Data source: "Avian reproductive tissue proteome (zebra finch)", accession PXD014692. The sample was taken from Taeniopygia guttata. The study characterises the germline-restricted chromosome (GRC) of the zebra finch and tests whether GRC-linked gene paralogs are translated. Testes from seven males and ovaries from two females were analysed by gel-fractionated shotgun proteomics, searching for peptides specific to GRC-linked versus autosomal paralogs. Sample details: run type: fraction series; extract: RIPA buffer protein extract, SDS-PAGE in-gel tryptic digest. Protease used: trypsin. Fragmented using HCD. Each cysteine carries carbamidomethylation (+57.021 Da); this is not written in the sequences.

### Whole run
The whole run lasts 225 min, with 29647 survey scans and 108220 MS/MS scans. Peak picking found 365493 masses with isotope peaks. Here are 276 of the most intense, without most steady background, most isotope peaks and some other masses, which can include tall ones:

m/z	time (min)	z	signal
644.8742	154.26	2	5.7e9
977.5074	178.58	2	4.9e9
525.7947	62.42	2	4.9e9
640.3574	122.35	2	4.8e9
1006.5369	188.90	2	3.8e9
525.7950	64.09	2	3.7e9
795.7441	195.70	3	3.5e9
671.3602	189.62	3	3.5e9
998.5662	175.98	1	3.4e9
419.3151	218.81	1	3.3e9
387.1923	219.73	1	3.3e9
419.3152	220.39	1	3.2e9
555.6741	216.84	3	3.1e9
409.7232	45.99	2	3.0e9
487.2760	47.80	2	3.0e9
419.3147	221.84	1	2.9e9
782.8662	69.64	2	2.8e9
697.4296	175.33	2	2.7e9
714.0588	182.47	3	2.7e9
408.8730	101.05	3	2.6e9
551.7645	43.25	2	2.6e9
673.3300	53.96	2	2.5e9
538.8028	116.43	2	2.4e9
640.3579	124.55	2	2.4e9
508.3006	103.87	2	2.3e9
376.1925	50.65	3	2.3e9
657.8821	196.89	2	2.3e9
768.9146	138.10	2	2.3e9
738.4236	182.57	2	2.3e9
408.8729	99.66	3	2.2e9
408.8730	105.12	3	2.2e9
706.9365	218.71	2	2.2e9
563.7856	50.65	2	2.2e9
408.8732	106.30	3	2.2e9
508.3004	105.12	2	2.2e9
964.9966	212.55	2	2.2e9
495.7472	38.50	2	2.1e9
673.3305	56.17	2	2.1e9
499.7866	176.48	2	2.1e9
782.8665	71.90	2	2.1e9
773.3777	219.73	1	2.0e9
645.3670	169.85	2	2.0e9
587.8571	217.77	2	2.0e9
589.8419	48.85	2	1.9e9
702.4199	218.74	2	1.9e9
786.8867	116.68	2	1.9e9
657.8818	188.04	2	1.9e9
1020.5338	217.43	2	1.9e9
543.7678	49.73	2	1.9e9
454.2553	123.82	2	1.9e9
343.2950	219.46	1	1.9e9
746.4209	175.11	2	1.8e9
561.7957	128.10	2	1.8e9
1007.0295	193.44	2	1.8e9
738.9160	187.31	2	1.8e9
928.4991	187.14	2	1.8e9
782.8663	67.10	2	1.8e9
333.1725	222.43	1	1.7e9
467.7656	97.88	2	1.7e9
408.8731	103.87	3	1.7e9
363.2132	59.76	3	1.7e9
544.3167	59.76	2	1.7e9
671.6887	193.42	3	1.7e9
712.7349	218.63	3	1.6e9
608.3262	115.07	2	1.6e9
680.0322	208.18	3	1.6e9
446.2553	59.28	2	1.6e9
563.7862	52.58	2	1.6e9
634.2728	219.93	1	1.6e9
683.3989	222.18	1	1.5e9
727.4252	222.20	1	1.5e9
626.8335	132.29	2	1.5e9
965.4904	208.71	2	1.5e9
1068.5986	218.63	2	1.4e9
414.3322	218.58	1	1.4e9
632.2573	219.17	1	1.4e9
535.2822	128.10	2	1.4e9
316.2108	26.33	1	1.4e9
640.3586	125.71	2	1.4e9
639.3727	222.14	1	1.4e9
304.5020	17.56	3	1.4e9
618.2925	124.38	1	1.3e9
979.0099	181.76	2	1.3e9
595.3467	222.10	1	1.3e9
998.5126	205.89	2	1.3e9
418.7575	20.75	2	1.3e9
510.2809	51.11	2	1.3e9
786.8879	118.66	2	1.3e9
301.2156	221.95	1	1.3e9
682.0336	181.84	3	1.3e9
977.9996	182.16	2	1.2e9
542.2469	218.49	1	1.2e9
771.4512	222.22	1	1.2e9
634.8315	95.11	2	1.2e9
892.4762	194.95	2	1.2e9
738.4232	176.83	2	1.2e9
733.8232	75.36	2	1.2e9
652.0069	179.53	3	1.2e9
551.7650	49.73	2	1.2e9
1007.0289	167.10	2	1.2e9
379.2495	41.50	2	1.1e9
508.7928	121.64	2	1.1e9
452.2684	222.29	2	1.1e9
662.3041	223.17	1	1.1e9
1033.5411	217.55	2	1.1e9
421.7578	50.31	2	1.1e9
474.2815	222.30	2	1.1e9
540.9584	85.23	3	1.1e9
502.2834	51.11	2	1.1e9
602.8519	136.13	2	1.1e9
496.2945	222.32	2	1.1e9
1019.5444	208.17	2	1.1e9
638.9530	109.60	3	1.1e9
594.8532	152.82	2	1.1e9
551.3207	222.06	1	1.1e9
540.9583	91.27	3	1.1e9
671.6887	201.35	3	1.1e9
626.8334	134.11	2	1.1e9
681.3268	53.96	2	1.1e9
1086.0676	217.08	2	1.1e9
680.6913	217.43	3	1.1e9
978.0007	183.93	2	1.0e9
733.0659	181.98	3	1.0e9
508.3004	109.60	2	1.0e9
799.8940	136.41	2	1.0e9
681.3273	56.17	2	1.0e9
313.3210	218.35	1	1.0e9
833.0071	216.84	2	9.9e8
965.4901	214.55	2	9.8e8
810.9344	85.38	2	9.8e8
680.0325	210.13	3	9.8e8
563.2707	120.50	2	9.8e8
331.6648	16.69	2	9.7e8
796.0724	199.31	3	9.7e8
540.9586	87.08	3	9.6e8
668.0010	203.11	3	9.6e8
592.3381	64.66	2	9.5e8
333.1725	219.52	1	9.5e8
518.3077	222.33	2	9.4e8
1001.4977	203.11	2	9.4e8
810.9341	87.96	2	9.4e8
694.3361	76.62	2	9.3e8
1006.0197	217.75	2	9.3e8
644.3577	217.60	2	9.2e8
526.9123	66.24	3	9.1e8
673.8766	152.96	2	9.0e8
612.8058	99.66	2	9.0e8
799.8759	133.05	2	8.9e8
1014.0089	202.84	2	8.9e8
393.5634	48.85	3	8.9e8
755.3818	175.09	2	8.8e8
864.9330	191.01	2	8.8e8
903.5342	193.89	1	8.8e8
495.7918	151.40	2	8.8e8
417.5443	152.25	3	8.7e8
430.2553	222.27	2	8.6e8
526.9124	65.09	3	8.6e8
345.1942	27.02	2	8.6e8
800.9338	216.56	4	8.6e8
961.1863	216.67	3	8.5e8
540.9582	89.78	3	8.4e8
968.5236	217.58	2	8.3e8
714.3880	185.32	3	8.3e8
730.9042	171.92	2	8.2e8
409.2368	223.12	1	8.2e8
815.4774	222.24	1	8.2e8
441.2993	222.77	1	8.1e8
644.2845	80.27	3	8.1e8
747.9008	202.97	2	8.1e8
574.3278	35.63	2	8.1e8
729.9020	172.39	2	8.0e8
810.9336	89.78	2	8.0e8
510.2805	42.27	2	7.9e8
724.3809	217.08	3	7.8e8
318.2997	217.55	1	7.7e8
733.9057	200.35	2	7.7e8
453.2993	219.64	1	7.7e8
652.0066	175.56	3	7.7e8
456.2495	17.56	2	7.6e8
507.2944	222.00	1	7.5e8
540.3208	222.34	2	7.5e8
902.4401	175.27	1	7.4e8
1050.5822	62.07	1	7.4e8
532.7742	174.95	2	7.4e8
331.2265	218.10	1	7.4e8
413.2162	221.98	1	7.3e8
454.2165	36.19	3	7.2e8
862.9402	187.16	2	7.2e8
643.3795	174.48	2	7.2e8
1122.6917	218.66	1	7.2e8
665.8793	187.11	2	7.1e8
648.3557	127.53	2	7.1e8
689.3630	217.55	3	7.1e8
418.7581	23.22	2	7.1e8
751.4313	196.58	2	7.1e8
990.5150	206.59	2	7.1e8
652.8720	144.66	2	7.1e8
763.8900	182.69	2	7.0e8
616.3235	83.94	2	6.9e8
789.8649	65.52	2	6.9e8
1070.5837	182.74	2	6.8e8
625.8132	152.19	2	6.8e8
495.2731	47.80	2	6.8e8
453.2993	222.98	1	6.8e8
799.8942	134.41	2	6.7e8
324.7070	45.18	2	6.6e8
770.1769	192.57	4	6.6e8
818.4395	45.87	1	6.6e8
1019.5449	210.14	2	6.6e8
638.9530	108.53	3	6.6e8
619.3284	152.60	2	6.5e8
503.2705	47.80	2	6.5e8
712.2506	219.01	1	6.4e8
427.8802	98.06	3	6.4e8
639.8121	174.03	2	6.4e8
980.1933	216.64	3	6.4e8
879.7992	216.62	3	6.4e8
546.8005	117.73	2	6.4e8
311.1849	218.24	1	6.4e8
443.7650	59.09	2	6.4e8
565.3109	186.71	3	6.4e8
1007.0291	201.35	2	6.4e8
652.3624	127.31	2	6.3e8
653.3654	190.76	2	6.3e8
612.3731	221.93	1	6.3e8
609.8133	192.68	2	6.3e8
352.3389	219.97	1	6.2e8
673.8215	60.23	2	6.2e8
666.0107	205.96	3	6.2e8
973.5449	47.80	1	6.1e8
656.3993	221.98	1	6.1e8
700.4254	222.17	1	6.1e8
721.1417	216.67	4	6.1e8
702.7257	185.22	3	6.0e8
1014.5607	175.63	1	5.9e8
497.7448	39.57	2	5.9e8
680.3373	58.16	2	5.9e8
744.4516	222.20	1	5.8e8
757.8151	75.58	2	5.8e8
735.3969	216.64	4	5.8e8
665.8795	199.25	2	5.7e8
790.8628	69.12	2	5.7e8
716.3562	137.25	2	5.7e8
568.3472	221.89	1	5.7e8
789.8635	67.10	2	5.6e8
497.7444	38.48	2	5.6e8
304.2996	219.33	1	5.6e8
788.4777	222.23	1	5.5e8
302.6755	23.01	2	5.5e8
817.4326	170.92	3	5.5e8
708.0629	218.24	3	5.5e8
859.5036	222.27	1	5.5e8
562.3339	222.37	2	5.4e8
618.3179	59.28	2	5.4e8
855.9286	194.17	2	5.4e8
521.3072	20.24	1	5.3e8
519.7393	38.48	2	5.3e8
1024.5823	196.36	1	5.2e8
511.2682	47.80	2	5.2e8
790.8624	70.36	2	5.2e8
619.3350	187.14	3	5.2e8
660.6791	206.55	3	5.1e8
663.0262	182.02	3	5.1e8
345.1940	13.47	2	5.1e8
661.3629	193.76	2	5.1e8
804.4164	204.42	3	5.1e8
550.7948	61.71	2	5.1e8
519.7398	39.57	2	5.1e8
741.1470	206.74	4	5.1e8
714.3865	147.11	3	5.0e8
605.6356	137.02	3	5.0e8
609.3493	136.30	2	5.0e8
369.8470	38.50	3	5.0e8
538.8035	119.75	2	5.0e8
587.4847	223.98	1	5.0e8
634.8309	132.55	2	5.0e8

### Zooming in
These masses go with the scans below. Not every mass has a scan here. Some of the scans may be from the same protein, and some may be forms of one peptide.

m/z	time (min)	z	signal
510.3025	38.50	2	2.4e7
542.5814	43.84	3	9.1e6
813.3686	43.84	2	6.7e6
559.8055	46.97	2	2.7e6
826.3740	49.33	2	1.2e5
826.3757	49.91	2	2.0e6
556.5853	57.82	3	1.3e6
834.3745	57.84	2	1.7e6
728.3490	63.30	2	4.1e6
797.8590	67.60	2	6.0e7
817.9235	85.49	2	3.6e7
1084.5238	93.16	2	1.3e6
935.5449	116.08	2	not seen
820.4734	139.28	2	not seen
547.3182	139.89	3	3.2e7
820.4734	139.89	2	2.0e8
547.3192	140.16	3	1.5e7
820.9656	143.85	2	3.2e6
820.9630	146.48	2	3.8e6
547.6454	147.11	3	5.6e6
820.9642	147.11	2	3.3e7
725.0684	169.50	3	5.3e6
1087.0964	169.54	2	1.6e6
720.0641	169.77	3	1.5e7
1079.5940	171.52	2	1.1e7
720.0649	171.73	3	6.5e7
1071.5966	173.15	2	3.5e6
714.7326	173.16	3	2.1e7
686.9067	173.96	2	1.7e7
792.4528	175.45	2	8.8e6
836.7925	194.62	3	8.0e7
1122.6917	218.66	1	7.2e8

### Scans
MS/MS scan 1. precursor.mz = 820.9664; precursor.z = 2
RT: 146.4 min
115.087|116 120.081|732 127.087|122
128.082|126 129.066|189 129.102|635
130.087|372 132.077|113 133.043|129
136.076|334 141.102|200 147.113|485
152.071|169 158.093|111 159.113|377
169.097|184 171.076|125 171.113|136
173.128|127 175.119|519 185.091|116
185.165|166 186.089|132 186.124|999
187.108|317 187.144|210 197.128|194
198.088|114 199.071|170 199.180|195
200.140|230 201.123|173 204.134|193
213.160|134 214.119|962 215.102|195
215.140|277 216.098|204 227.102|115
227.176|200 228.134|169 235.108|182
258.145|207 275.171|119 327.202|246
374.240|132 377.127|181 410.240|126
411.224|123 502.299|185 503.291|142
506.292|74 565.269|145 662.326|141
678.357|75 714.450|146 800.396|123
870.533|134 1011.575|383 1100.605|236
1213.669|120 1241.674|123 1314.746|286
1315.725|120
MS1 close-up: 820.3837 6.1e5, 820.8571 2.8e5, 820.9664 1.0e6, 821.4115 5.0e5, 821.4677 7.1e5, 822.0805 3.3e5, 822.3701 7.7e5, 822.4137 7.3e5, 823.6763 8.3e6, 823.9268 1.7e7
Annotation:
- 147.113: y1
- 275.171: y2
- 374.240: y3
- 502.299: y4
- 714.450: y6
- 870.533: y8
- 1100.605: y10
- 1213.669: y11
- 214.119: b2
- 327.202: b3
- 129.102: y1-H2O
- 130.087: y1-NH3
- 258.145: y2-NH3
- 410.240: b4-H2O
- 411.224: b4-NH3
- 186.124: a2
Top candidate: NVITLDN(deam)GVLVQVQK
Probability correct: 98%
Other contenders: none

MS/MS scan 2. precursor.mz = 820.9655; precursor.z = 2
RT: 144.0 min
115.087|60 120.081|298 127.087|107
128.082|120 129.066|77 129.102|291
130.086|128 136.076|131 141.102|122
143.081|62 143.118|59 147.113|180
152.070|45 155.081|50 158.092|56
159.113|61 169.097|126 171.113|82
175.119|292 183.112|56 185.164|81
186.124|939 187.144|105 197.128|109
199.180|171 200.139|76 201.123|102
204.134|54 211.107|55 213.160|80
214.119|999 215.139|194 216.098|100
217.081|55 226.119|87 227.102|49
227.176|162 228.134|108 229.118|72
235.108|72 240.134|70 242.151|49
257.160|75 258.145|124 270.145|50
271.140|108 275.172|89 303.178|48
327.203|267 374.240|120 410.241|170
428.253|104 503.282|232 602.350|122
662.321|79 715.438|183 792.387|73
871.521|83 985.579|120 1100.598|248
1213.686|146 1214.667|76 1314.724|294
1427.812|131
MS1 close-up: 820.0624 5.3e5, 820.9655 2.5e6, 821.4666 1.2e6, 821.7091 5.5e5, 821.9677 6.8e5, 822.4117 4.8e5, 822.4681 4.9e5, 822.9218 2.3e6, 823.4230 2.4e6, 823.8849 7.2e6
Same precursor as scan 1, but 2 min earlier. A modification may sit on another residue here, which would move the fragments between the two sites. Shared peaks include that scan's b2, b3, y1, y2, y3, y10 and y11.
Annotation:
- 147.113: y1
- 275.172: y2
- 374.240: y3
- 503.282: y4
- 602.350: y5
- 715.438: y6
- 871.521: y8
- 985.579: y9
- 1100.598: y10
- 1213.686: y11
- 1314.724: y12
- 1427.812: y13
- 214.119: b2
- 327.203: b3
- 428.253: b4
- 129.102: y1-H2O
- 130.086: y1-NH3
- 257.160: y2-H2O
- 258.145: y2-NH3
- 410.241: b4-H2O
- 186.124: a2
- 185.164: int(VI-CO)
- 187.144: int(IT-CO)
- 197.128: int(IT-H2O)
- 200.139: int(VQ-CO)
- 201.123: int(LD-CO)
- 213.160: int(VI)
- 215.139: int(IT)
- 228.134: int(VQ)
- 229.118: int(LD)
- 271.140: int(NGV)
Top candidate: NVITLDNGVLVQ(deam)VQK
Probability correct: 99%
Other contenders: none

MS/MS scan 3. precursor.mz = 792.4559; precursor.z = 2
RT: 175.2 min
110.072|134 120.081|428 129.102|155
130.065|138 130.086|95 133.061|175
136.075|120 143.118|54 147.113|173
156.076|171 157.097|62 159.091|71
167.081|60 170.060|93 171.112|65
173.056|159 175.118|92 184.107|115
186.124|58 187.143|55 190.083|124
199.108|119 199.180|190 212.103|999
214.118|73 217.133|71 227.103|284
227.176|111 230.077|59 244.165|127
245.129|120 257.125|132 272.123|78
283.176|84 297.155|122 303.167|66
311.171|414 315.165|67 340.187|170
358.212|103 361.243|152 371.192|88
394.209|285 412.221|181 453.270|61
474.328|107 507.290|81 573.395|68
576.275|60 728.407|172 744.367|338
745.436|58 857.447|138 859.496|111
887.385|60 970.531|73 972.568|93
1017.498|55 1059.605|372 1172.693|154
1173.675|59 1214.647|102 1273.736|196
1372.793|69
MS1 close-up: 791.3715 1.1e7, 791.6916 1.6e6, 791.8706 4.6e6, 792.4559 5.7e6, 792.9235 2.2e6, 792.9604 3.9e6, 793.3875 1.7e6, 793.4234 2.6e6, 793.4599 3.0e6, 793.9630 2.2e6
Annotation:
- 147.113: y1
- 361.243: y3
- 474.328: y4
- 573.395: y5
- 745.436: y7
- 859.496: y8
- 972.568: y9
- 1059.605: y10
- 1172.693: y11
- 1273.736: y12
- 1372.793: y13
- 212.103: b2
- 311.171: b3
- 412.221: b4
- 129.102: y1-H2O
- 130.086: y1-NH3
- 728.407: y7-NH3
- 394.209: b4-H2O
- 507.290: b5-H2O
- 184.107: a2
- 283.176: a3
- 173.056: int(GD)
- 186.124: int(NV-CO)
- 214.118: int(NV)
- 272.123: int(GDV)
- 297.155: int(NVT-H2O)
- 315.165: int(NVT)
Top candidate: PNVTISINGDVITIK
Probability correct: 99%
Other contenders: none

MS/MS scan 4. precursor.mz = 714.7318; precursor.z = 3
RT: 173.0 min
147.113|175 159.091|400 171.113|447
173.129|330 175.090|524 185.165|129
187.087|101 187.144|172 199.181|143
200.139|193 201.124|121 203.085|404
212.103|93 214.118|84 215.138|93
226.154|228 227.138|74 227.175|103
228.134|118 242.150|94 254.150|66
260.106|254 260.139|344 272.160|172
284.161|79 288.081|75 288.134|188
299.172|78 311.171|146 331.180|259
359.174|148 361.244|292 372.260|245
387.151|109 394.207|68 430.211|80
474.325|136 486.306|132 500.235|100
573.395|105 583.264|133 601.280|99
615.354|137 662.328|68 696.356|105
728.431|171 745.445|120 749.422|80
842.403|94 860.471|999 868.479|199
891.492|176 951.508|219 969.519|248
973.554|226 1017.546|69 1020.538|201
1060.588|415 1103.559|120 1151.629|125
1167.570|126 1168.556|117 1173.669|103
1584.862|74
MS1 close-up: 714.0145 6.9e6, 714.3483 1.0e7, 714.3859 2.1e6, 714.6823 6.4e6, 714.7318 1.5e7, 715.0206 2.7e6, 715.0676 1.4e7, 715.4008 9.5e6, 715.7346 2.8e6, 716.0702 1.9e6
Compared with scan 3, this peptide measures about 558.28 Da heavier. The peaks in common include scan 3's y1, y3, y4, y5 and y7.
Annotation:
- 147.113: y1
- 361.244: y3
- 474.325: y4
- 573.395: y5
- 745.445: y7
- 860.471: y8
- 973.554: y9
- 1060.588: y10
- 1173.669: y11
- 203.085: b2
- 260.106: b3
- 359.174: b4
- 430.211: b5
- 969.519: b10
- 951.508: b10-H2O
- 1151.629: b12-H2O
- 175.090: a2
- 331.180: a4
- 171.113: int(VA)
- 173.129: int(VT-CO)
- 187.144: int(TI-CO)
- 200.139: int(AK)
- 201.124: int(VT)
- 212.103: int(PN)
- 214.118: int(NV)
- 215.138: int(TI)
- 226.154: int(KP)
- 228.134: int(AGV)
- 288.081: int(N(deam)GD)
- 299.172: int(AGVA)
- 311.171: int(PNV)
- 387.151: int(N(deam)GDV)
Top candidate: MAGVAKPNVTISIN(deam)GDVITIK
Probability correct: 99%
Other contenders: none

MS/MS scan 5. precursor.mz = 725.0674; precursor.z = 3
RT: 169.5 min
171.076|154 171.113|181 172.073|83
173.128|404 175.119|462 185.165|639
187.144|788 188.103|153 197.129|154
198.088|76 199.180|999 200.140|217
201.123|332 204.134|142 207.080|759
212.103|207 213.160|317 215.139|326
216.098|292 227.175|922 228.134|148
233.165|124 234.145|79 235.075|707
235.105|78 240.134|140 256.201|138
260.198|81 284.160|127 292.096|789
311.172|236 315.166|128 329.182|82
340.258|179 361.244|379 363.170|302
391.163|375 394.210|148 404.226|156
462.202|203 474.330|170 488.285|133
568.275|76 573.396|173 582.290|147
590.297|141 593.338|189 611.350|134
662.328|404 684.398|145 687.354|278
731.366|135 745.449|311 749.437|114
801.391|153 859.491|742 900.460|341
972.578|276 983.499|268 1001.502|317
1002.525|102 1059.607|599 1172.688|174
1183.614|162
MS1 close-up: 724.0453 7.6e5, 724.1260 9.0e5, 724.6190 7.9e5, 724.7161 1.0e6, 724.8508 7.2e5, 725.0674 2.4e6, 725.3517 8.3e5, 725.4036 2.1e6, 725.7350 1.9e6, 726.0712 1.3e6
Relative to scan 4, this peptide measures about 31.01 Da heavier. The peaks in common include that scan's y3, y4, y5 and y7.
Annotation:
- 260.198: y2
- 361.244: y3
- 474.330: y4
- 573.396: y5
- 745.449: y7
- 859.491: y8
- 972.578: y9
- 1059.607: y10
- 1172.688: y11
- 235.075: b2
- 292.096: b3
- 391.163: b4
- 462.202: b5
- 590.297: b6
- 687.354: b7
- 801.391: b8
- 900.460: b9
- 1001.502: b10
- 983.499: b10-H2O
- 1183.614: b12-H2O
- 207.080: a2
- 363.170: a4
- 171.113: int(VA)
- 172.073: int(NG)
- 173.128: int(VT-CO)
- 185.165: int(VI-CO)
- 187.144: int(TI-CO)
- 197.129: int(TI-H2O)
- 200.140: int(AK)
- 201.123: int(VT)
- 212.103: int(PN)
- 213.160: int(VI)
- 215.139: int(TI)
- 228.134: int(IN)
- 311.172: int(PNV)
- 315.166: int(NVT)
Top candidate: M(diox)AGVAKPNVTISINGDVITIK
Probability correct: 90%
Other contenders: none

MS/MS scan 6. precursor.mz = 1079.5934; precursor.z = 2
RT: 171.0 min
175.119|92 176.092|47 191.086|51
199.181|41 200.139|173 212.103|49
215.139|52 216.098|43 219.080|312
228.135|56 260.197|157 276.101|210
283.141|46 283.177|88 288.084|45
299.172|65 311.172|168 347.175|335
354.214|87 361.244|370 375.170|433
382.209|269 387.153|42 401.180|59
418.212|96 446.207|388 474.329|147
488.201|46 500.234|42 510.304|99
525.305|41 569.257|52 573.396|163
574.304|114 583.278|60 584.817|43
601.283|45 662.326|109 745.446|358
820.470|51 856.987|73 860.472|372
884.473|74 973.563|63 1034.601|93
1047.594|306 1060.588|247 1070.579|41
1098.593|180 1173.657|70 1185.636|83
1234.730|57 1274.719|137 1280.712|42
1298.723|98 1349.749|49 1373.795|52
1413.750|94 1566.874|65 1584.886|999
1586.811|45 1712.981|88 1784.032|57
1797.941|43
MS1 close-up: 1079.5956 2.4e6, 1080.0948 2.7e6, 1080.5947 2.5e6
Against scan 4, the neutral mass is about 16.00 Da heavier. Recurring here: scan 4's y3, y4, y5, y7, y8, y9 and y10. Moved by the same mass: scan 4's b2 to 219.080, b3 to 276.101, b4 to 375.170, b5 to 446.207.
Annotation:
- 260.197: y2
- 361.244: y3
- 474.329: y4
- 573.396: y5
- 745.446: y7
- 860.472: y8
- 973.563: y9
- 1060.588: y10
- 1274.719: y12
- 1373.795: y13
- 1584.886: y15
- 1712.981: y16
- 856.987: y16++
- 1784.032: y17
- 219.080: b2
- 276.101: b3
- 375.170: b4
- 446.207: b5
- 574.304: b6
- 884.473: b9
- 1098.593: b11
- 1185.636: b12
- 1298.723: b13
- 1413.750: b14
- 1797.941: b18
- 1566.874: y15-H2O
- 212.103: b3-CH4SO
- 311.172: b4-CH4SO
- 382.209: b5-CH4SO
- 510.304: b6-CH4SO
- 820.470: b9-CH4SO
- 1034.601: b11-CH4SO
- 1280.712: b13-H2O
- 1349.749: b14-CH4SO
- 191.086: a2
- 347.175: a4
- 418.212: a5
- 1047.594: precursor-CH4SO++
- 1070.579: precursor-H2O++
- 200.139: int(AK)
- 215.139: int(TI)
- 228.135: int(AGV)
- 288.084: int(N(deam)GD)
- 299.172: int(AGVA)
- 387.153: int(N(deam)GDV)
- 525.305: int(PNVTI)
Top candidate: M(ox)AGVAKPNVTISIN(deam)GDVITIK
Probability correct: 99%
Other contenders: none

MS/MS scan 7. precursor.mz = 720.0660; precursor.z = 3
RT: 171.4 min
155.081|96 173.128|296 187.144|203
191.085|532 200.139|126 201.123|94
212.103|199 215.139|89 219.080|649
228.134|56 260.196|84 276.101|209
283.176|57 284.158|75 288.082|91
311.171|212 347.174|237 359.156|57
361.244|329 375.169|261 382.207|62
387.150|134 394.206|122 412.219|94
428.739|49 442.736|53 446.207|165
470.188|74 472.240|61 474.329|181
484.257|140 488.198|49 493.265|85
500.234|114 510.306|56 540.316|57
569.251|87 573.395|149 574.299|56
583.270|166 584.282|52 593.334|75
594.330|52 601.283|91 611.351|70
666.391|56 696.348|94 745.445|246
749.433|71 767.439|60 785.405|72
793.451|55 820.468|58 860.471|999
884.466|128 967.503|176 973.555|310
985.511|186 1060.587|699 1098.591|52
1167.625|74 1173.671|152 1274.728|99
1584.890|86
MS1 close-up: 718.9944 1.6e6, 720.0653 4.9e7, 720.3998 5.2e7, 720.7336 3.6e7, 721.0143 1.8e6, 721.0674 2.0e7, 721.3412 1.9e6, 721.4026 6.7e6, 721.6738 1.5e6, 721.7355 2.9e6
The same neutral mass as scan 6, at another charge and at about the same time. Recurring here: scan 6's y4, y5, y7, y8, y9, y10, y12 and y15.
Annotation:
- 260.196: y2
- 361.244: y3
- 474.329: y4
- 573.395: y5
- 745.445: y7
- 860.471: y8
- 973.555: y9
- 1060.587: y10
- 1173.671: y11
- 1274.728: y12
- 1584.890: y15
- 219.080: b2
- 276.101: b3
- 375.169: b4
- 446.207: b5
- 574.299: b6
- 884.466: b9
- 442.736: b9++
- 985.511: b10
- 493.265: b10++
- 1098.591: b11
- 155.081: b2-CH4SO
- 212.103: b3-CH4SO
- 311.171: b4-CH4SO
- 382.207: b5-CH4SO
- 510.306: b6-CH4SO
- 820.468: b9-CH4SO
- 967.503: b10-H2O
- 484.257: b10-H2O++
- 1167.625: b12-H2O
- 191.085: a2
- 347.174: a4
- 173.128: int(VT-CO)
- 187.144: int(TI-CO)
- 200.139: int(AK)
- 201.123: int(VT)
- 215.139: int(TI)
- 228.134: int(AGV)
- 288.082: int(N(deam)GD)
- 387.150: int(N(deam)GDV)
- 412.219: int(PNVT)
Top candidate: M(ox)AGVAKPNVTISIN(deam)GDVITIK
Probability correct: 99%
Other contenders: none

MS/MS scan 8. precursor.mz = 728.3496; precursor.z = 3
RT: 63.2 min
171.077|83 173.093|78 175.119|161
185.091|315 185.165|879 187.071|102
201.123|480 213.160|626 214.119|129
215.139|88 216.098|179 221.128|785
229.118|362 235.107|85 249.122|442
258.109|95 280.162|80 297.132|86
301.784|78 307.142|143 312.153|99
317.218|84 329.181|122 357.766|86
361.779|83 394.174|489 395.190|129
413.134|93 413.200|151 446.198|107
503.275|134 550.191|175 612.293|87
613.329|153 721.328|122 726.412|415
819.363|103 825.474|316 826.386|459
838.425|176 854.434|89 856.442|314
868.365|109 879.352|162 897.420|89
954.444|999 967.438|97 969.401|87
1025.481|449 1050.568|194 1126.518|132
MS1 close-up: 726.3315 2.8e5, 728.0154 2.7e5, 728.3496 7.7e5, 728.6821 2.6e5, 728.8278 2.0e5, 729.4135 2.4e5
Annotation:
- 307.142: y2
- 394.174: y3
- 721.328: y6
- 868.365: y7
- 969.401: y8
- 613.329: b6
- 726.412: b7
- 825.474: b8
Top candidate: KVVDGNLVVECTM(ox)NNVSCK picked at isotope +1
Probability correct: 90%
Other contenders: none

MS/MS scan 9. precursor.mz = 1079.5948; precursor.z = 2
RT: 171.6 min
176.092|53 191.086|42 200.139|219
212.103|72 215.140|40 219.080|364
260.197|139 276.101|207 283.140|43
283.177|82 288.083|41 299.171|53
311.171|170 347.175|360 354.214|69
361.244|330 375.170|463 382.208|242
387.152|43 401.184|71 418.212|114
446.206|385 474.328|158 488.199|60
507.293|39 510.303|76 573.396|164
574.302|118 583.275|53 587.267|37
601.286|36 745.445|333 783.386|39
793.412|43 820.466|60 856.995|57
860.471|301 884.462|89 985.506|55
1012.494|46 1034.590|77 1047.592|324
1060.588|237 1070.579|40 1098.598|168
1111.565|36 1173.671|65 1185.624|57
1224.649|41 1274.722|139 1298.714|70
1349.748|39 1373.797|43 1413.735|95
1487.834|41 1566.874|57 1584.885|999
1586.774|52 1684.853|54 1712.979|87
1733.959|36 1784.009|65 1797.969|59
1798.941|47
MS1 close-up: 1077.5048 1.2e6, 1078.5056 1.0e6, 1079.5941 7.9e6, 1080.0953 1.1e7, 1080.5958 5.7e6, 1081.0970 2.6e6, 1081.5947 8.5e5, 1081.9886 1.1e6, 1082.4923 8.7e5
The same neutral mass as scan 7, at another charge and at about the same time. The peaks in common include that scan's y4, y5, y7, y8, y10, y11, y12 and y15.
Annotation:
- 260.197: y2
- 361.244: y3
- 474.328: y4
- 573.396: y5
- 745.445: y7
- 860.471: y8
- 1060.588: y10
- 1173.671: y11
- 1274.722: y12
- 1373.797: y13
- 1487.834: y14
- 1584.885: y15
- 1712.979: y16
- 856.995: y16++
- 1784.009: y17
- 219.080: b2
- 276.101: b3
- 375.170: b4
- 446.206: b5
- 574.302: b6
- 884.462: b9
- 985.506: b10
- 1098.598: b11
- 1185.624: b12
- 1298.714: b13
- 1413.735: b14
- 1684.853: b17
- 1566.874: y15-H2O
- 212.103: b3-CH4SO
- 311.171: b4-CH4SO
- 382.208: b5-CH4SO
- 510.303: b6-CH4SO
- 820.466: b9-CH4SO
- 1349.748: b14-CH4SO
- 191.086: a2
- 347.175: a4
- 418.212: a5
- 1047.592: precursor-CH4SO++
- 1070.579: precursor-H2O++
- 200.139: int(AK)
- 215.140: int(TI)
- 288.083: int(N(deam)GD)
- 299.171: int(AGVA)
- 387.152: int(N(deam)GDV)
Top candidate: M(ox)AGVAKPNVTISIN(deam)GDVITIK
Probability correct: 99%
Other contenders: none

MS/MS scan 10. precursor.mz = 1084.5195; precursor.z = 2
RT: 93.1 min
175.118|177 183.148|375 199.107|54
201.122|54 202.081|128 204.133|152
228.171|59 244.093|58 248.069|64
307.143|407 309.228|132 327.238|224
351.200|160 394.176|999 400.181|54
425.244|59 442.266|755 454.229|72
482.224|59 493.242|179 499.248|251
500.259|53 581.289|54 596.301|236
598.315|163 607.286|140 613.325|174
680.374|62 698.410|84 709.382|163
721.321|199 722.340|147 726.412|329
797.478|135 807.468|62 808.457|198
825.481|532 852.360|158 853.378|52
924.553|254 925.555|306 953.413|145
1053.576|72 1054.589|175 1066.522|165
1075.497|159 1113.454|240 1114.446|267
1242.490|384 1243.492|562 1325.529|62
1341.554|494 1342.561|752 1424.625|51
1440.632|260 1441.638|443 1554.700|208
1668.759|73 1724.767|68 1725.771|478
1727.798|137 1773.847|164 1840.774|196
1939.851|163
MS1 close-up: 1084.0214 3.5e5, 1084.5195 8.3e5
Annotation:
- 307.143: y2
- 394.176: y3
- 493.242: y4
- 607.286: y5
- 721.321: y6
- 852.360: y7
- 953.413: y8
- 1113.454: y9
- 1242.490: y10
- 1341.554: y11
- 1440.632: y12
- 1724.767: y15
- 228.171: b2
- 327.238: b3
- 442.266: b4
- 613.325: b6
- 726.412: b7
- 825.481: b8
- 924.553: b9
- 1053.576: b10
- 309.228: b3-H2O
- 425.244: b4-NH3
- 596.301: b6-NH3
- 709.382: b7-NH3
- 807.468: b8-H2O
- 808.457: b8-NH3
- 598.315: b11-H2O++
- 248.069: int(SC)
- 400.181: int(DGNL)
- 925.555: b9 M+1
- 1243.492: y10 M+1
- 1342.561: y11 M+1
- 1441.638: y12 M+1
- 1725.771: y15 M+1
Top candidate: KVVDGNLVVECTMNNVSCK picked at isotope +2
Probability correct: 99%
Other contenders: none

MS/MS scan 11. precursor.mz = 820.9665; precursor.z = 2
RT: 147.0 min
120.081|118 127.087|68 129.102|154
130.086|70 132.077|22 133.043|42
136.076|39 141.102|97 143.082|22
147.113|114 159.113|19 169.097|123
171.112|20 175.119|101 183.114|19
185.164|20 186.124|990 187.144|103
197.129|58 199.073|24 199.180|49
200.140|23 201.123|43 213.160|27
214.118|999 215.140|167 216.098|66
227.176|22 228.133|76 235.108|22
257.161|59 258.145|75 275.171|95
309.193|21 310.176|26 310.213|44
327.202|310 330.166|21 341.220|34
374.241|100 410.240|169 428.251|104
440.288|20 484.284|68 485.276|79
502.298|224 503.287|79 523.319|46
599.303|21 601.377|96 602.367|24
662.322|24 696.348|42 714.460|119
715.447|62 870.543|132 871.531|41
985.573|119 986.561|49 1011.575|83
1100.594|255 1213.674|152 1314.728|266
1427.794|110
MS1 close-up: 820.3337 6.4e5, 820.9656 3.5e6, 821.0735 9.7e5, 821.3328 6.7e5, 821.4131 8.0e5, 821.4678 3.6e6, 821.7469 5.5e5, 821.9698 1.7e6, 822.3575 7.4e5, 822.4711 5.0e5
The same precursor as scan 1. The peaks in common include scan 1's y1, y2, y3, y4, y6, y8, y10 and y11.
Annotation:
- 147.113: y1
- 275.171: y2
- 374.241: y3
- 502.298: y4
- 601.377: y5
- 714.460: y6
- 870.543: y8
- 985.573: y9
- 1100.594: y10
- 1213.674: y11
- 1314.728: y12
- 1427.794: y13
- 214.118: b2
- 327.202: b3
- 428.251: b4
- 129.102: y1-H2O
- 130.086: y1-NH3
- 257.161: y2-H2O
- 258.145: y2-NH3
- 484.284: y4-H2O
- 485.276: y4-NH3
- 309.193: b3-H2O
- 310.176: b3-NH3
- 410.240: b4-H2O
- 523.319: b5-H2O
- 186.124: a2
- 185.164: int(VI-CO)
- 187.144: int(IT-CO)
- 197.129: int(IT-H2O)
- 200.140: int(VQ-CO)
- 213.160: int(VI)
- 215.140: int(IT)
- 228.133: int(VQ)
- 330.166: int(TLD)
- 341.220: int(LVQ)
- 440.288: int(VLVQ)
Top candidate: NVITLDN(deam)GVLVQVQK
Probability correct: 98%
Other contenders: none

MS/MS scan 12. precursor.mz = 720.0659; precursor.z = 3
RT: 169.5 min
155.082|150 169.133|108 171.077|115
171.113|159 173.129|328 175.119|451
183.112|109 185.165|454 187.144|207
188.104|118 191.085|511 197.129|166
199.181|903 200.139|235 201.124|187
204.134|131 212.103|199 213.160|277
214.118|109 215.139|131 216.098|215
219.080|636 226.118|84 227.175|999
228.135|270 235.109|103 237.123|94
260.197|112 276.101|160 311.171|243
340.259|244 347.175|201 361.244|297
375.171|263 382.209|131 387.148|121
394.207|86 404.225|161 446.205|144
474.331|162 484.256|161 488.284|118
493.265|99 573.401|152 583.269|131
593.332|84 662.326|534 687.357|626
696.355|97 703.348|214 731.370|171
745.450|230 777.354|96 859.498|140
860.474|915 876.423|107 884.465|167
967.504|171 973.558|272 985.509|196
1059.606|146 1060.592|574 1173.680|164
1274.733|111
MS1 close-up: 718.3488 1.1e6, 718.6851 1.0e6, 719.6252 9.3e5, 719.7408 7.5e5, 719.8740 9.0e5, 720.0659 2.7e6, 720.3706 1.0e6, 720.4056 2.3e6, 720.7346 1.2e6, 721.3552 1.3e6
The same precursor as scan 7, but 2 min earlier. Shared peaks include scan 7's y4, y5, y7, y8, y9, y10, y11 and y12.
Annotation:
- 260.197: y2
- 361.244: y3
- 474.331: y4
- 573.401: y5
- 745.450: y7
- 860.474: y8
- 973.558: y9
- 1060.592: y10
- 1173.680: y11
- 1274.733: y12
- 219.080: b2
- 276.101: b3
- 375.171: b4
- 446.205: b5
- 884.465: b9
- 985.509: b10
- 493.265: b10++
- 155.082: b2-CH4SO
- 212.103: b3-CH4SO
- 311.171: b4-CH4SO
- 382.209: b5-CH4SO
- 967.504: b10-H2O
- 484.256: b10-H2O++
- 191.085: a2
- 347.175: a4
- 228.135: int(AGV)
Top candidate: M(ox)AGVAKPNVTISIN(deam)GDVITIK
Probability correct: 99%
Other contenders: none

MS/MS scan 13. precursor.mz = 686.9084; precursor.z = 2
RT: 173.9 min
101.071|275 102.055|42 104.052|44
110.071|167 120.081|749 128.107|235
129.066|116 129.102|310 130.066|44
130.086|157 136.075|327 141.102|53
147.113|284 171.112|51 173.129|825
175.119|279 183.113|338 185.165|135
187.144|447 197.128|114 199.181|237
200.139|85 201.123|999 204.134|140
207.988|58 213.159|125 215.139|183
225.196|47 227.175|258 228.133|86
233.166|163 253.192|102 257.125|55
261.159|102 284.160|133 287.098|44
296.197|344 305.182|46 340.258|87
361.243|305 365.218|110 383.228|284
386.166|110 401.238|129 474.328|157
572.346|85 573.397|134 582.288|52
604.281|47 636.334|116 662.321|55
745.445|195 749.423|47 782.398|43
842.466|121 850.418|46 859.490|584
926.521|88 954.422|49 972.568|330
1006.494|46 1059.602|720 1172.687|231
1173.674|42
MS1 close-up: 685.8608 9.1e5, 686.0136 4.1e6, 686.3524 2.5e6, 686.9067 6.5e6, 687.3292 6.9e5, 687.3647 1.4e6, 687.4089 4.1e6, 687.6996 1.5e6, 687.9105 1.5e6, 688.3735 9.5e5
Relative to scan 3, this peptide measures about 211.10 Da lighter. Recurring here: scan 3's y3, y4, y5, y7, y8, y9, y10 and y11. Moved by the same mass: that scan's b4 to 201.123 (b2 here).
Annotation:
- 147.113: y1
- 361.243: y3
- 474.328: y4
- 573.397: y5
- 745.445: y7
- 859.490: y8
- 972.568: y9
- 1059.602: y10
- 1172.687: y11
- 201.123: b2
- 401.238: b4
- 129.102: y1-H2O
- 130.086: y1-NH3
- 842.466: y8-NH3
- 183.113: b2-H2O
- 296.197: b3-H2O
- 383.228: b4-H2O
- 782.398: b8-H2O
- 173.129: a2
- 185.165: int(VI-CO)
- 187.144: int(TI-CO)
- 197.128: int(TI-H2O)
- 200.139: int(IN-CO)
- 213.159: int(VI)
- 215.139: int(TI)
- 228.133: int(IN)
- 287.098: int(NGD)
- 386.166: int(NGDV)
Top candidate: VTISINGDVITIK
Probability correct: 99%
Other contenders: none

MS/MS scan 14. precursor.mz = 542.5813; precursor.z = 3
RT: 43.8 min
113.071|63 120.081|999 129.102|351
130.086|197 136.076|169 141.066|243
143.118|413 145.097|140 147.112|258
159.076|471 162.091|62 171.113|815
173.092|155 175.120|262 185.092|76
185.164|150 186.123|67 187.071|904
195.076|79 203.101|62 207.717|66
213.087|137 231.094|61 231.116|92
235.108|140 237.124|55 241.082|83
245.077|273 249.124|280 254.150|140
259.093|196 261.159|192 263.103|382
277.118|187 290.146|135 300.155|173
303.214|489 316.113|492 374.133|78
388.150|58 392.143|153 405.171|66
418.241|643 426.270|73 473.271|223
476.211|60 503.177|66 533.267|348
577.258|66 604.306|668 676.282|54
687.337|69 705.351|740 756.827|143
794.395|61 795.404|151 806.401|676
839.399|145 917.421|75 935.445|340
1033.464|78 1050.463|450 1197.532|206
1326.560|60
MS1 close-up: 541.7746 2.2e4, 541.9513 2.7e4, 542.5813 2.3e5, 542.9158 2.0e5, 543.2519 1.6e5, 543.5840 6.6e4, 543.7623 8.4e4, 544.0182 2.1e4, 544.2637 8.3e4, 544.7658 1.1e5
Annotation:
- 147.112: y1
- 303.214: y2
- 418.241: y3
- 533.267: y4
- 604.306: y5
- 705.351: y6
- 806.401: y7
- 935.445: y8
- 1050.463: y9
- 1197.532: y10
- 756.827: y13++
- 171.113: b2
- 300.155: b3
- 129.102: y1-H2O
- 130.086: y1-NH3
- 687.337: y6-H2O
- 917.421: y8-H2O
- 143.118: a2
- 145.097: int(TA-CO)
- 159.076: int(GE-CO)
- 173.092: int(TA)
- 185.092: int(TT-H2O)
- 187.071: int(GE)
- 203.101: int(TT)
- 235.108: int(FD-CO)
- 241.082: int(EE-H2O)
- 245.077: int(DE)
- 249.124: int(EF-CO)
- 259.093: int(EE)
- 263.103: int(FD)
- 277.118: int(EF)
- 316.113: int(GEE)
- 374.133: int(EFD-H2O)
- 392.143: int(EFD)
- 120.081: F immonium
Top candidate: LGEEFDETTADDRK
Probability correct: 99%
Other contenders: none

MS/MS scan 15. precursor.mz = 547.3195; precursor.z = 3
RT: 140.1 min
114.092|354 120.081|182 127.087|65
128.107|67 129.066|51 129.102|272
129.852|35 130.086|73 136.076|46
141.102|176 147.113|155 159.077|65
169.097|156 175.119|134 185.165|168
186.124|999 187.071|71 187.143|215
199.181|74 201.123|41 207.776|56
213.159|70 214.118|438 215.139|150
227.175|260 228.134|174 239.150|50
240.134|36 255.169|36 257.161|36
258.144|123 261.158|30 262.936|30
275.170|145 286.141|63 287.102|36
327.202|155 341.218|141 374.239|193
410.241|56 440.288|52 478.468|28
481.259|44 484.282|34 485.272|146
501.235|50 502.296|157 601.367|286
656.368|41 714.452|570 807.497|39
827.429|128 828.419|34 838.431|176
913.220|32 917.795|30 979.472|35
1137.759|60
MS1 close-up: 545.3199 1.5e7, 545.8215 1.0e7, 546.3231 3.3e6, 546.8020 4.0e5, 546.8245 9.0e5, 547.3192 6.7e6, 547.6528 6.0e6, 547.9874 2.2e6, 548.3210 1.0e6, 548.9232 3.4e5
Relative to scan 2, the neutral mass is about 0.98 Da lighter. Shared peaks include scan 2's b2, b3, y1, y2 and y3. Moved by the same mass: that scan's y4 to 502.296, y5 to 601.367, y6 to 714.452.
Annotation:
- 147.113: y1
- 275.170: y2
- 374.239: y3
- 502.296: y4
- 601.367: y5
- 714.452: y6
- 214.118: b2
- 327.202: b3
- 656.368: b6
- 827.429: b8
- 129.102: y1-H2O
- 130.086: y1-NH3
- 257.161: y2-H2O
- 258.144: y2-NH3
- 485.272: y4-NH3
- 484.282: y9-NH3++
- 410.241: b4-H2O
- 186.124: a2
- 185.165: int(VI-CO)
- 187.143: int(IT-CO)
- 213.159: int(VI)
- 215.139: int(IT)
- 228.134: int(VQ)
- 341.218: int(LVQ)
- 440.288: int(VLVQ)
Top candidate: NVITLDNGVLVQVQK
Probability correct: 99%
Other contenders: none

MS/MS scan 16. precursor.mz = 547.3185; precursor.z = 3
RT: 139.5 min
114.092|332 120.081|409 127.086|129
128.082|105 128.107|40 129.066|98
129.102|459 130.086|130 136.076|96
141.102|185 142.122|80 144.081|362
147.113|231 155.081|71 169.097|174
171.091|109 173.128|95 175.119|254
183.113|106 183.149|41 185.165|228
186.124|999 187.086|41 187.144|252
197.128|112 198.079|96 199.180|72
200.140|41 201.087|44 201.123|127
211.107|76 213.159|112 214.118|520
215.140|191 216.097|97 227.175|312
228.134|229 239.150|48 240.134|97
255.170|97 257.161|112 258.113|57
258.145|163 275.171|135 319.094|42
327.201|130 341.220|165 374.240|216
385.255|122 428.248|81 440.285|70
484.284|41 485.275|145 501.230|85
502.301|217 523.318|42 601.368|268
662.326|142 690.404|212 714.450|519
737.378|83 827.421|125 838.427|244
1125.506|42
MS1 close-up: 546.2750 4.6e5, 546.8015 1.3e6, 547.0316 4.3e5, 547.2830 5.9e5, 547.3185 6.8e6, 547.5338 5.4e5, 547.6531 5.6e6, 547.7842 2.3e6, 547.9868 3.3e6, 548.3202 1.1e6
Same precursor as scan 15. The peaks in common include scan 15's b3, b8, y1, y2, y3, y4, y5 and y6.
Annotation:
- 147.113: y1
- 275.171: y2
- 374.240: y3
- 502.301: y4
- 601.368: y5
- 714.450: y6
- 214.118: b2
- 327.201: b3
- 428.248: b4
- 827.421: b8
- 129.102: y1-H2O
- 130.086: y1-NH3
- 257.161: y2-H2O
- 258.145: y2-NH3
- 485.275: y4-NH3
- 484.284: y9-NH3++
- 523.318: b5-H2O
- 186.124: a2
- 341.220: int(LVQ)
- 440.285: int(VLVQ)
Top candidate: NVITLDNGVLVQVQK
Probability correct: 99%
Other contenders: none

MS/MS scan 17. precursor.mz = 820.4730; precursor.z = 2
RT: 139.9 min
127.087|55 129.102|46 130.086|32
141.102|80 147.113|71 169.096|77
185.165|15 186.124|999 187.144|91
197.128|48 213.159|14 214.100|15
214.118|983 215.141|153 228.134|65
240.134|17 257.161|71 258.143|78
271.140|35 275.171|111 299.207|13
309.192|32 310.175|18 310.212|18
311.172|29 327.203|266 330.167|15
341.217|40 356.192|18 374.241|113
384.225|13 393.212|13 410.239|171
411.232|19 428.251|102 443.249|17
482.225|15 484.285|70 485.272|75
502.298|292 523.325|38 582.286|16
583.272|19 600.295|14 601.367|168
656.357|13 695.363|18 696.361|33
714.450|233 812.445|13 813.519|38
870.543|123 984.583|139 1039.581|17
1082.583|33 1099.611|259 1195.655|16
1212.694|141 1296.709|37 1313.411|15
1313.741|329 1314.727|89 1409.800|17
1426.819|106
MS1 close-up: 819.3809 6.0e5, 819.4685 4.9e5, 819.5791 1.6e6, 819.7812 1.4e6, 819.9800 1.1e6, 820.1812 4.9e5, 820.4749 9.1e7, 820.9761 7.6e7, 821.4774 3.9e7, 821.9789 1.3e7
Same neutral mass as scan 16, at another charge and at about the same time. The peaks in common include that scan's b3, b4, y1, y2, y3, y4, y5 and y6.
Annotation:
- 147.113: y1
- 275.171: y2
- 374.241: y3
- 502.298: y4
- 601.367: y5
- 714.450: y6
- 813.519: y7
- 870.543: y8
- 984.583: y9
- 1099.611: y10
- 1212.694: y11
- 1313.741: y12
- 1426.819: y13
- 214.118: b2
- 327.203: b3
- 428.251: b4
- 656.357: b6
- 1039.581: b10
- 129.102: y1-H2O
- 130.086: y1-NH3
- 257.161: y2-H2O
- 258.143: y2-NH3
- 485.272: y4-NH3
- 484.285: y9-NH3++
- 1082.583: y10-NH3
- 1296.709: y12-NH3
- 1409.800: y13-NH3
- 309.192: b3-H2O
- 310.175: b3-NH3
- 410.239: b4-H2O
- 523.325: b5-H2O
- 186.124: a2
- 299.207: a3
- 185.165: int(VI-CO)
- 187.144: int(IT-CO)
- 197.128: int(IT-H2O)
- 213.159: int(VI)
- 215.141: int(IT)
- 228.134: int(VQ)
- 271.140: int(NGV)
- 330.167: int(TLD)
- 341.217: int(LVQ)
- 356.192: int(QVQ)
- 384.225: int(NGVL)
- 443.249: int(ITLD)
Top candidate: NVITLDNGVLVQVQK
Probability correct: 99%
Other contenders: none

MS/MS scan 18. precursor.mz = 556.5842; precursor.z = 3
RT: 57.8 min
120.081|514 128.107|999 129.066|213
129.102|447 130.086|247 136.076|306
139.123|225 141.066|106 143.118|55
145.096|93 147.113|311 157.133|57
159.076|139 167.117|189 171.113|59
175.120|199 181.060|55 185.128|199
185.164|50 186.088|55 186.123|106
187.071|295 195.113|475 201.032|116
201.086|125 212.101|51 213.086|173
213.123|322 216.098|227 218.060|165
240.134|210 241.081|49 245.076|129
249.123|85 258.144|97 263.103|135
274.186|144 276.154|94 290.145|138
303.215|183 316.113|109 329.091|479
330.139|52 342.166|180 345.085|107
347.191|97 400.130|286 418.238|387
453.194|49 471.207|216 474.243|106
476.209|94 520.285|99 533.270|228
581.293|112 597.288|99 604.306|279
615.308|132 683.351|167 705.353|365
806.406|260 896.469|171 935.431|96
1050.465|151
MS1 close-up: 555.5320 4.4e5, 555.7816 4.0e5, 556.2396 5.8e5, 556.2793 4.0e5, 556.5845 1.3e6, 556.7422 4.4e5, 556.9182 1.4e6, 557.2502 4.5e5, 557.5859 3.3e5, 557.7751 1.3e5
Against scan 14, the neutral mass is about 42.01 Da heavier. The peaks in common include scan 14's y2, y3, y4, y5, y6, y7, y8 and y9. Moved by the same mass: scan 14's b2 to 213.123, b3 to 342.166.
Annotation:
- 147.113: y1
- 303.215: y2
- 418.238: y3
- 533.270: y4
- 604.306: y5
- 705.353: y6
- 806.406: y7
- 935.431: y8
- 1050.465: y9
- 213.123: b2
- 342.166: b3
- 471.207: b4
- 129.102: y1-H2O
- 130.086: y1-NH3
- 195.113: b2-H2O
- 453.194: b4-H2O
- 128.107: a1
- 185.128: a2
- 159.076: int(GE-CO)
- 187.071: int(GE)
- 245.076: int(DE)
- 263.103: int(FD)
- 316.113: int(GEE)
- 120.081: F immonium
Top candidate: (ac)-LGEEFDETTADDRK
Probability correct: 85%
Other contenders: none

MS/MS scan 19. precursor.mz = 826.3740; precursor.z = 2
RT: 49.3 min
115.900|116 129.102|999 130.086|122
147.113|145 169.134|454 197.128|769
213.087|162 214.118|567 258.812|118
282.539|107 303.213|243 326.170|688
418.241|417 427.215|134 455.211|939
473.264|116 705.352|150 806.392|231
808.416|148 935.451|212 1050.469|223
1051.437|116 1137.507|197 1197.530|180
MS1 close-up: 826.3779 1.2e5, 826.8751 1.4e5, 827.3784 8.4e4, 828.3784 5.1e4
Compared with scan 14, this peptide measures about 26.01 Da heavier. Recurring here: scan 14's y1, y2, y3, y6, y7, y8, y9 and y10. Moved by the same mass: that scan's b2 to 197.128, b3 to 326.170.
Annotation:
- 147.113: y1
- 303.213: y2
- 418.241: y3
- 705.352: y6
- 806.392: y7
- 935.451: y8
- 1050.469: y9
- 1197.530: y10
- 197.128: b2
- 326.170: b3
- 455.211: b4
- 129.102: y1-H2O
- 130.086: y1-NH3
- 169.134: a2
- 427.215: a4
Top candidate: (+26)-LGEEFDETTADDRK
Probability correct: 90%
Other contenders: none

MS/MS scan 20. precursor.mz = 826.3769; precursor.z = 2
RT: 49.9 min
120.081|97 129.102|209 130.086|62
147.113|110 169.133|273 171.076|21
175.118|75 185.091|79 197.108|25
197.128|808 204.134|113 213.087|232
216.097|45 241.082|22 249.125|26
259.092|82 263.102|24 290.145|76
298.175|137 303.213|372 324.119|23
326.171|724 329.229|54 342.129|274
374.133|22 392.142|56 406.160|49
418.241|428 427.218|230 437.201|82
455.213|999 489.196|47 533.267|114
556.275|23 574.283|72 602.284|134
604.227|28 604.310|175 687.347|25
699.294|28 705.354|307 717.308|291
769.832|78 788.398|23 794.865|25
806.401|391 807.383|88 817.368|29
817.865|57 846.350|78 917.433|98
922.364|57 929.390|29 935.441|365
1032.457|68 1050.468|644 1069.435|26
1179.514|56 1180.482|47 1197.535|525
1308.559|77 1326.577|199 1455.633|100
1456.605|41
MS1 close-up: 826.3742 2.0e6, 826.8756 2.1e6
The same precursor as scan 19. Recurring here: scan 19's y1, y2, y3, y6, y7, y8, y9 and y10.
Annotation:
- 147.113: y1
- 303.213: y2
- 418.241: y3
- 533.267: y4
- 604.310: y5
- 705.354: y6
- 806.401: y7
- 935.441: y8
- 1050.468: y9
- 1197.535: y10
- 1326.577: y11
- 1455.633: y12
- 197.128: b2
- 326.171: b3
- 455.213: b4
- 602.284: b5
- 717.308: b6
- 846.350: b7
- 129.102: y1-H2O
- 130.086: y1-NH3
- 687.347: y6-H2O
- 917.433: y8-H2O
- 1032.457: y9-H2O
- 1308.559: y11-H2O
- 437.201: b4-H2O
- 699.294: b6-H2O
- 929.390: b8-H2O
- 169.133: a2
- 298.175: a3
- 427.218: a4
- 574.283: a5
- 817.368: precursor-H2O++
- 817.865: precursor-NH3++
- 241.082: int(EE-H2O)
- 259.092: int(EE)
- 263.102: int(FD)
- 374.133: int(EFD-H2O)
- 392.142: int(EFD)
- 406.160: int(EEF)
- 120.081: F immonium
Top candidate: (+26)-LGEEFDETTADDRK
Probability correct: 85%
Other contenders: none

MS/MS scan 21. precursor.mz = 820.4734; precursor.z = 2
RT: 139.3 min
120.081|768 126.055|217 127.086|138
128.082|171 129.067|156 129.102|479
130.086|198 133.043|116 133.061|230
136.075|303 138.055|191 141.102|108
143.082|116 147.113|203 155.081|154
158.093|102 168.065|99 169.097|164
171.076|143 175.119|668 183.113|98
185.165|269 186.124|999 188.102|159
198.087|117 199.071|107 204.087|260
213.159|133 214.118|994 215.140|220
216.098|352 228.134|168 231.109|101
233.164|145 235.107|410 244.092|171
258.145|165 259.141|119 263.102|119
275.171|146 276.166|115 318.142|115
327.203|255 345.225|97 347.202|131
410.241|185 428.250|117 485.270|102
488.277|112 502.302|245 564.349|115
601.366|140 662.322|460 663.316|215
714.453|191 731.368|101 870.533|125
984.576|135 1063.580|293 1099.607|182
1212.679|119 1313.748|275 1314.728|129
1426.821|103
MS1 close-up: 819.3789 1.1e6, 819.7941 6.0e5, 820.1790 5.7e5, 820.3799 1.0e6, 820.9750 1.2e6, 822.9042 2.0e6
Same precursor as scan 17. Shared peaks include that scan's y5, y6, y8, y9, y10, y11, y12 and y13.
Annotation:
- 147.113: y1
- 275.171: y2
- 502.302: y4
- 601.366: y5
- 714.453: y6
- 870.533: y8
- 984.576: y9
- 1099.607: y10
- 1212.679: y11
- 1313.748: y12
- 1426.821: y13
- 214.118: b2
- 327.203: b3
- 428.250: b4
- 129.102: y1-H2O
- 130.086: y1-NH3
- 258.145: y2-NH3
- 485.270: y4-NH3
- 410.241: b4-H2O
- 186.124: a2
Top candidate: NVITLDNGVLVQVQK
Probability correct: 99%
Other contenders: none

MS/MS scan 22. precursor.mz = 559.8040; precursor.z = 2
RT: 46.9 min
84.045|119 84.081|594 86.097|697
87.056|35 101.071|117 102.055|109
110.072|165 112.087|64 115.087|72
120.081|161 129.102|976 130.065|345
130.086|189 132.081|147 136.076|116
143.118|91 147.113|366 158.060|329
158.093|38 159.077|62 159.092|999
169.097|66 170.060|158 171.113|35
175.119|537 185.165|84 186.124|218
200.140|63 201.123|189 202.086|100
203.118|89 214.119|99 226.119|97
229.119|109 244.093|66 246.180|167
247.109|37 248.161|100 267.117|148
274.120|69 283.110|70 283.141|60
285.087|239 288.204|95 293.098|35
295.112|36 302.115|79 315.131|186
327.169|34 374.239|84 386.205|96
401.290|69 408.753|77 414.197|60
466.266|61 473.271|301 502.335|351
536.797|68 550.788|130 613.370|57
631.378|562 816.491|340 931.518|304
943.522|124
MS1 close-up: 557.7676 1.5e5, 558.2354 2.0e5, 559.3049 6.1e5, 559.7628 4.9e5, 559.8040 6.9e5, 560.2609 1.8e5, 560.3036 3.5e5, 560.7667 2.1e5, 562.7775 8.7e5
Annotation:
- 175.119: y1
- 288.204: y2
- 401.290: y3
- 502.335: y4
- 631.378: y5
- 816.491: y7
- 408.753: y7++
- 931.518: y8
- 466.266: y8++
- 302.115: b2
- 158.093: y1-NH3
- 613.370: y5-H2O
- 274.120: a2
- 550.788: precursor-NH3++
- 84.045: E-H2O immonium
- 84.081: K-NH3 immonium
- 86.097: L/I immonium
- 102.055: E immonium
- 112.087: R-NH3 immonium
- 159.092: W immonium
Top candidate: WDGKETIIR picked at isotope +1
Probability correct: 99%
Other contenders: none

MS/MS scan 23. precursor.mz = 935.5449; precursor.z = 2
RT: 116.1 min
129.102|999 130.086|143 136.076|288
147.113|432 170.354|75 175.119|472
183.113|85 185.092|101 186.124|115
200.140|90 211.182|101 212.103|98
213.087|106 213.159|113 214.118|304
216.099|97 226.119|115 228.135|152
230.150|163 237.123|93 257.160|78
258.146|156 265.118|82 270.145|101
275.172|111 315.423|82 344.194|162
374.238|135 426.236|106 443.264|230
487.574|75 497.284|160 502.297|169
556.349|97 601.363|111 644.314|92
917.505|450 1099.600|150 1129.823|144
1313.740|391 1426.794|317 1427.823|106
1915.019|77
Annotation:
- 147.113: y1
- 275.172: y2
- 374.238: y3
- 502.297: y4
- 601.363: y5
- 1099.600: y10
- 1313.740: y12
- 230.150: b2
- 344.194: b3
- 443.264: b4
- 556.349: b5
- 129.102: y1-H2O
- 130.086: y1-NH3
- 257.160: y2-H2O
- 258.146: y2-NH3
- 426.236: b4-NH3
Top candidate: TKNVITLDNGVLVQVQK picked at isotope +1
Probability correct: 99%
Other contenders: none

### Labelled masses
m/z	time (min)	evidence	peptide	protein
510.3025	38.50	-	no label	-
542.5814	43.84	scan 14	LGEEFDETTADDRK	Fatty acid binding protein 4 (H0ZN48)
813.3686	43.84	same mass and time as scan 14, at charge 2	LGEEFDETTADDRK	Fatty acid binding protein 4 (H0ZN48)
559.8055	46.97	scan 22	WDGKETIIR picked at isotope +1	Fatty acid binding protein 4 (H0ZN48)
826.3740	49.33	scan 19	(+26)-LGEEFDETTADDRK	Fatty acid binding protein 4 (H0ZN48)
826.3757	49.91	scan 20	(+26)-LGEEFDETTADDRK	Fatty acid binding protein 4 (H0ZN48)
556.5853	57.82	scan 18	(ac)-LGEEFDETTADDRK	Fatty acid binding protein 4 (H0ZN48)
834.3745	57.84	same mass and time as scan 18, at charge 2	(ac)-LGEEFDETTADDRK	Fatty acid binding protein 4 (H0ZN48)
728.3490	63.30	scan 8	KVVDGNLVVECTM(ox)NNVSCK picked at isotope +1	Fatty acid binding protein 4 (H0ZN48)
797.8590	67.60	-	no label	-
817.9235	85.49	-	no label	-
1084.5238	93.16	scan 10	KVVDGNLVVECTMNNVSCK picked at isotope +2	Fatty acid binding protein 4 (H0ZN48)
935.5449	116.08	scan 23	TKNVITLDNGVLVQVQK picked at isotope +1	Fatty acid binding protein 4 (H0ZN48)
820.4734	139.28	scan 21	NVITLDNGVLVQVQK	Fatty acid binding protein 4 (H0ZN48)
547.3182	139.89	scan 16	NVITLDNGVLVQVQK	Fatty acid binding protein 4 (H0ZN48)
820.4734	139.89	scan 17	NVITLDNGVLVQVQK	Fatty acid binding protein 4 (H0ZN48)
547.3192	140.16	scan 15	NVITLDNGVLVQVQK	Fatty acid binding protein 4 (H0ZN48)
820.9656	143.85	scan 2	NVITLDNGVLVQ(deam)VQK	Fatty acid binding protein 4 (H0ZN48)
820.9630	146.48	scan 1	NVITLDN(deam)GVLVQVQK	Fatty acid binding protein 4 (H0ZN48)
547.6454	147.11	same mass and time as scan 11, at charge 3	NVITLDN(deam)GVLVQVQK	Fatty acid binding protein 4 (H0ZN48)
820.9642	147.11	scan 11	NVITLDN(deam)GVLVQVQK	Fatty acid binding protein 4 (H0ZN48)
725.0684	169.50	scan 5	M(diox)AGVAKPNVTISINGDVITIK	Fatty acid binding protein 4 (H0ZN48)
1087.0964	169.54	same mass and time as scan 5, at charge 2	M(diox)AGVAKPNVTISINGDVITIK	Fatty acid binding protein 4 (H0ZN48)
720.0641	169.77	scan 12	M(ox)AGVAKPNVTISIN(deam)GDVITIK	Fatty acid binding protein 4 (H0ZN48)
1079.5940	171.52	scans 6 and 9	M(ox)AGVAKPNVTISIN(deam)GDVITIK	Fatty acid binding protein 4 (H0ZN48)
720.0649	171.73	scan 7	M(ox)AGVAKPNVTISIN(deam)GDVITIK	Fatty acid binding protein 4 (H0ZN48)
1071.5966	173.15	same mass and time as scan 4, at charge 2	MAGVAKPNVTISIN(deam)GDVITIK	Fatty acid binding protein 4 (H0ZN48)
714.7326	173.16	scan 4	MAGVAKPNVTISIN(deam)GDVITIK	Fatty acid binding protein 4 (H0ZN48)
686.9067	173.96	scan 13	VTISINGDVITIK	Fatty acid binding protein 4 (H0ZN48)
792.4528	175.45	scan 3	PNVTISINGDVITIK	Fatty acid binding protein 4 (H0ZN48)
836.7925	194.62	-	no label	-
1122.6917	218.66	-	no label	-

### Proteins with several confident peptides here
- Scans 1, 2, 3, 4, 5, 6, 7, 8, 9, 10, 11, 12, 13, 14, 15, 16, 17, 18, 19, 20, 21, 22 and 23: 8 peptides of Fatty acid binding protein 4 (LOC100223994, H0ZN48). These scans cover residues 33-53, 67-106 and 108-126 of its 132 residues.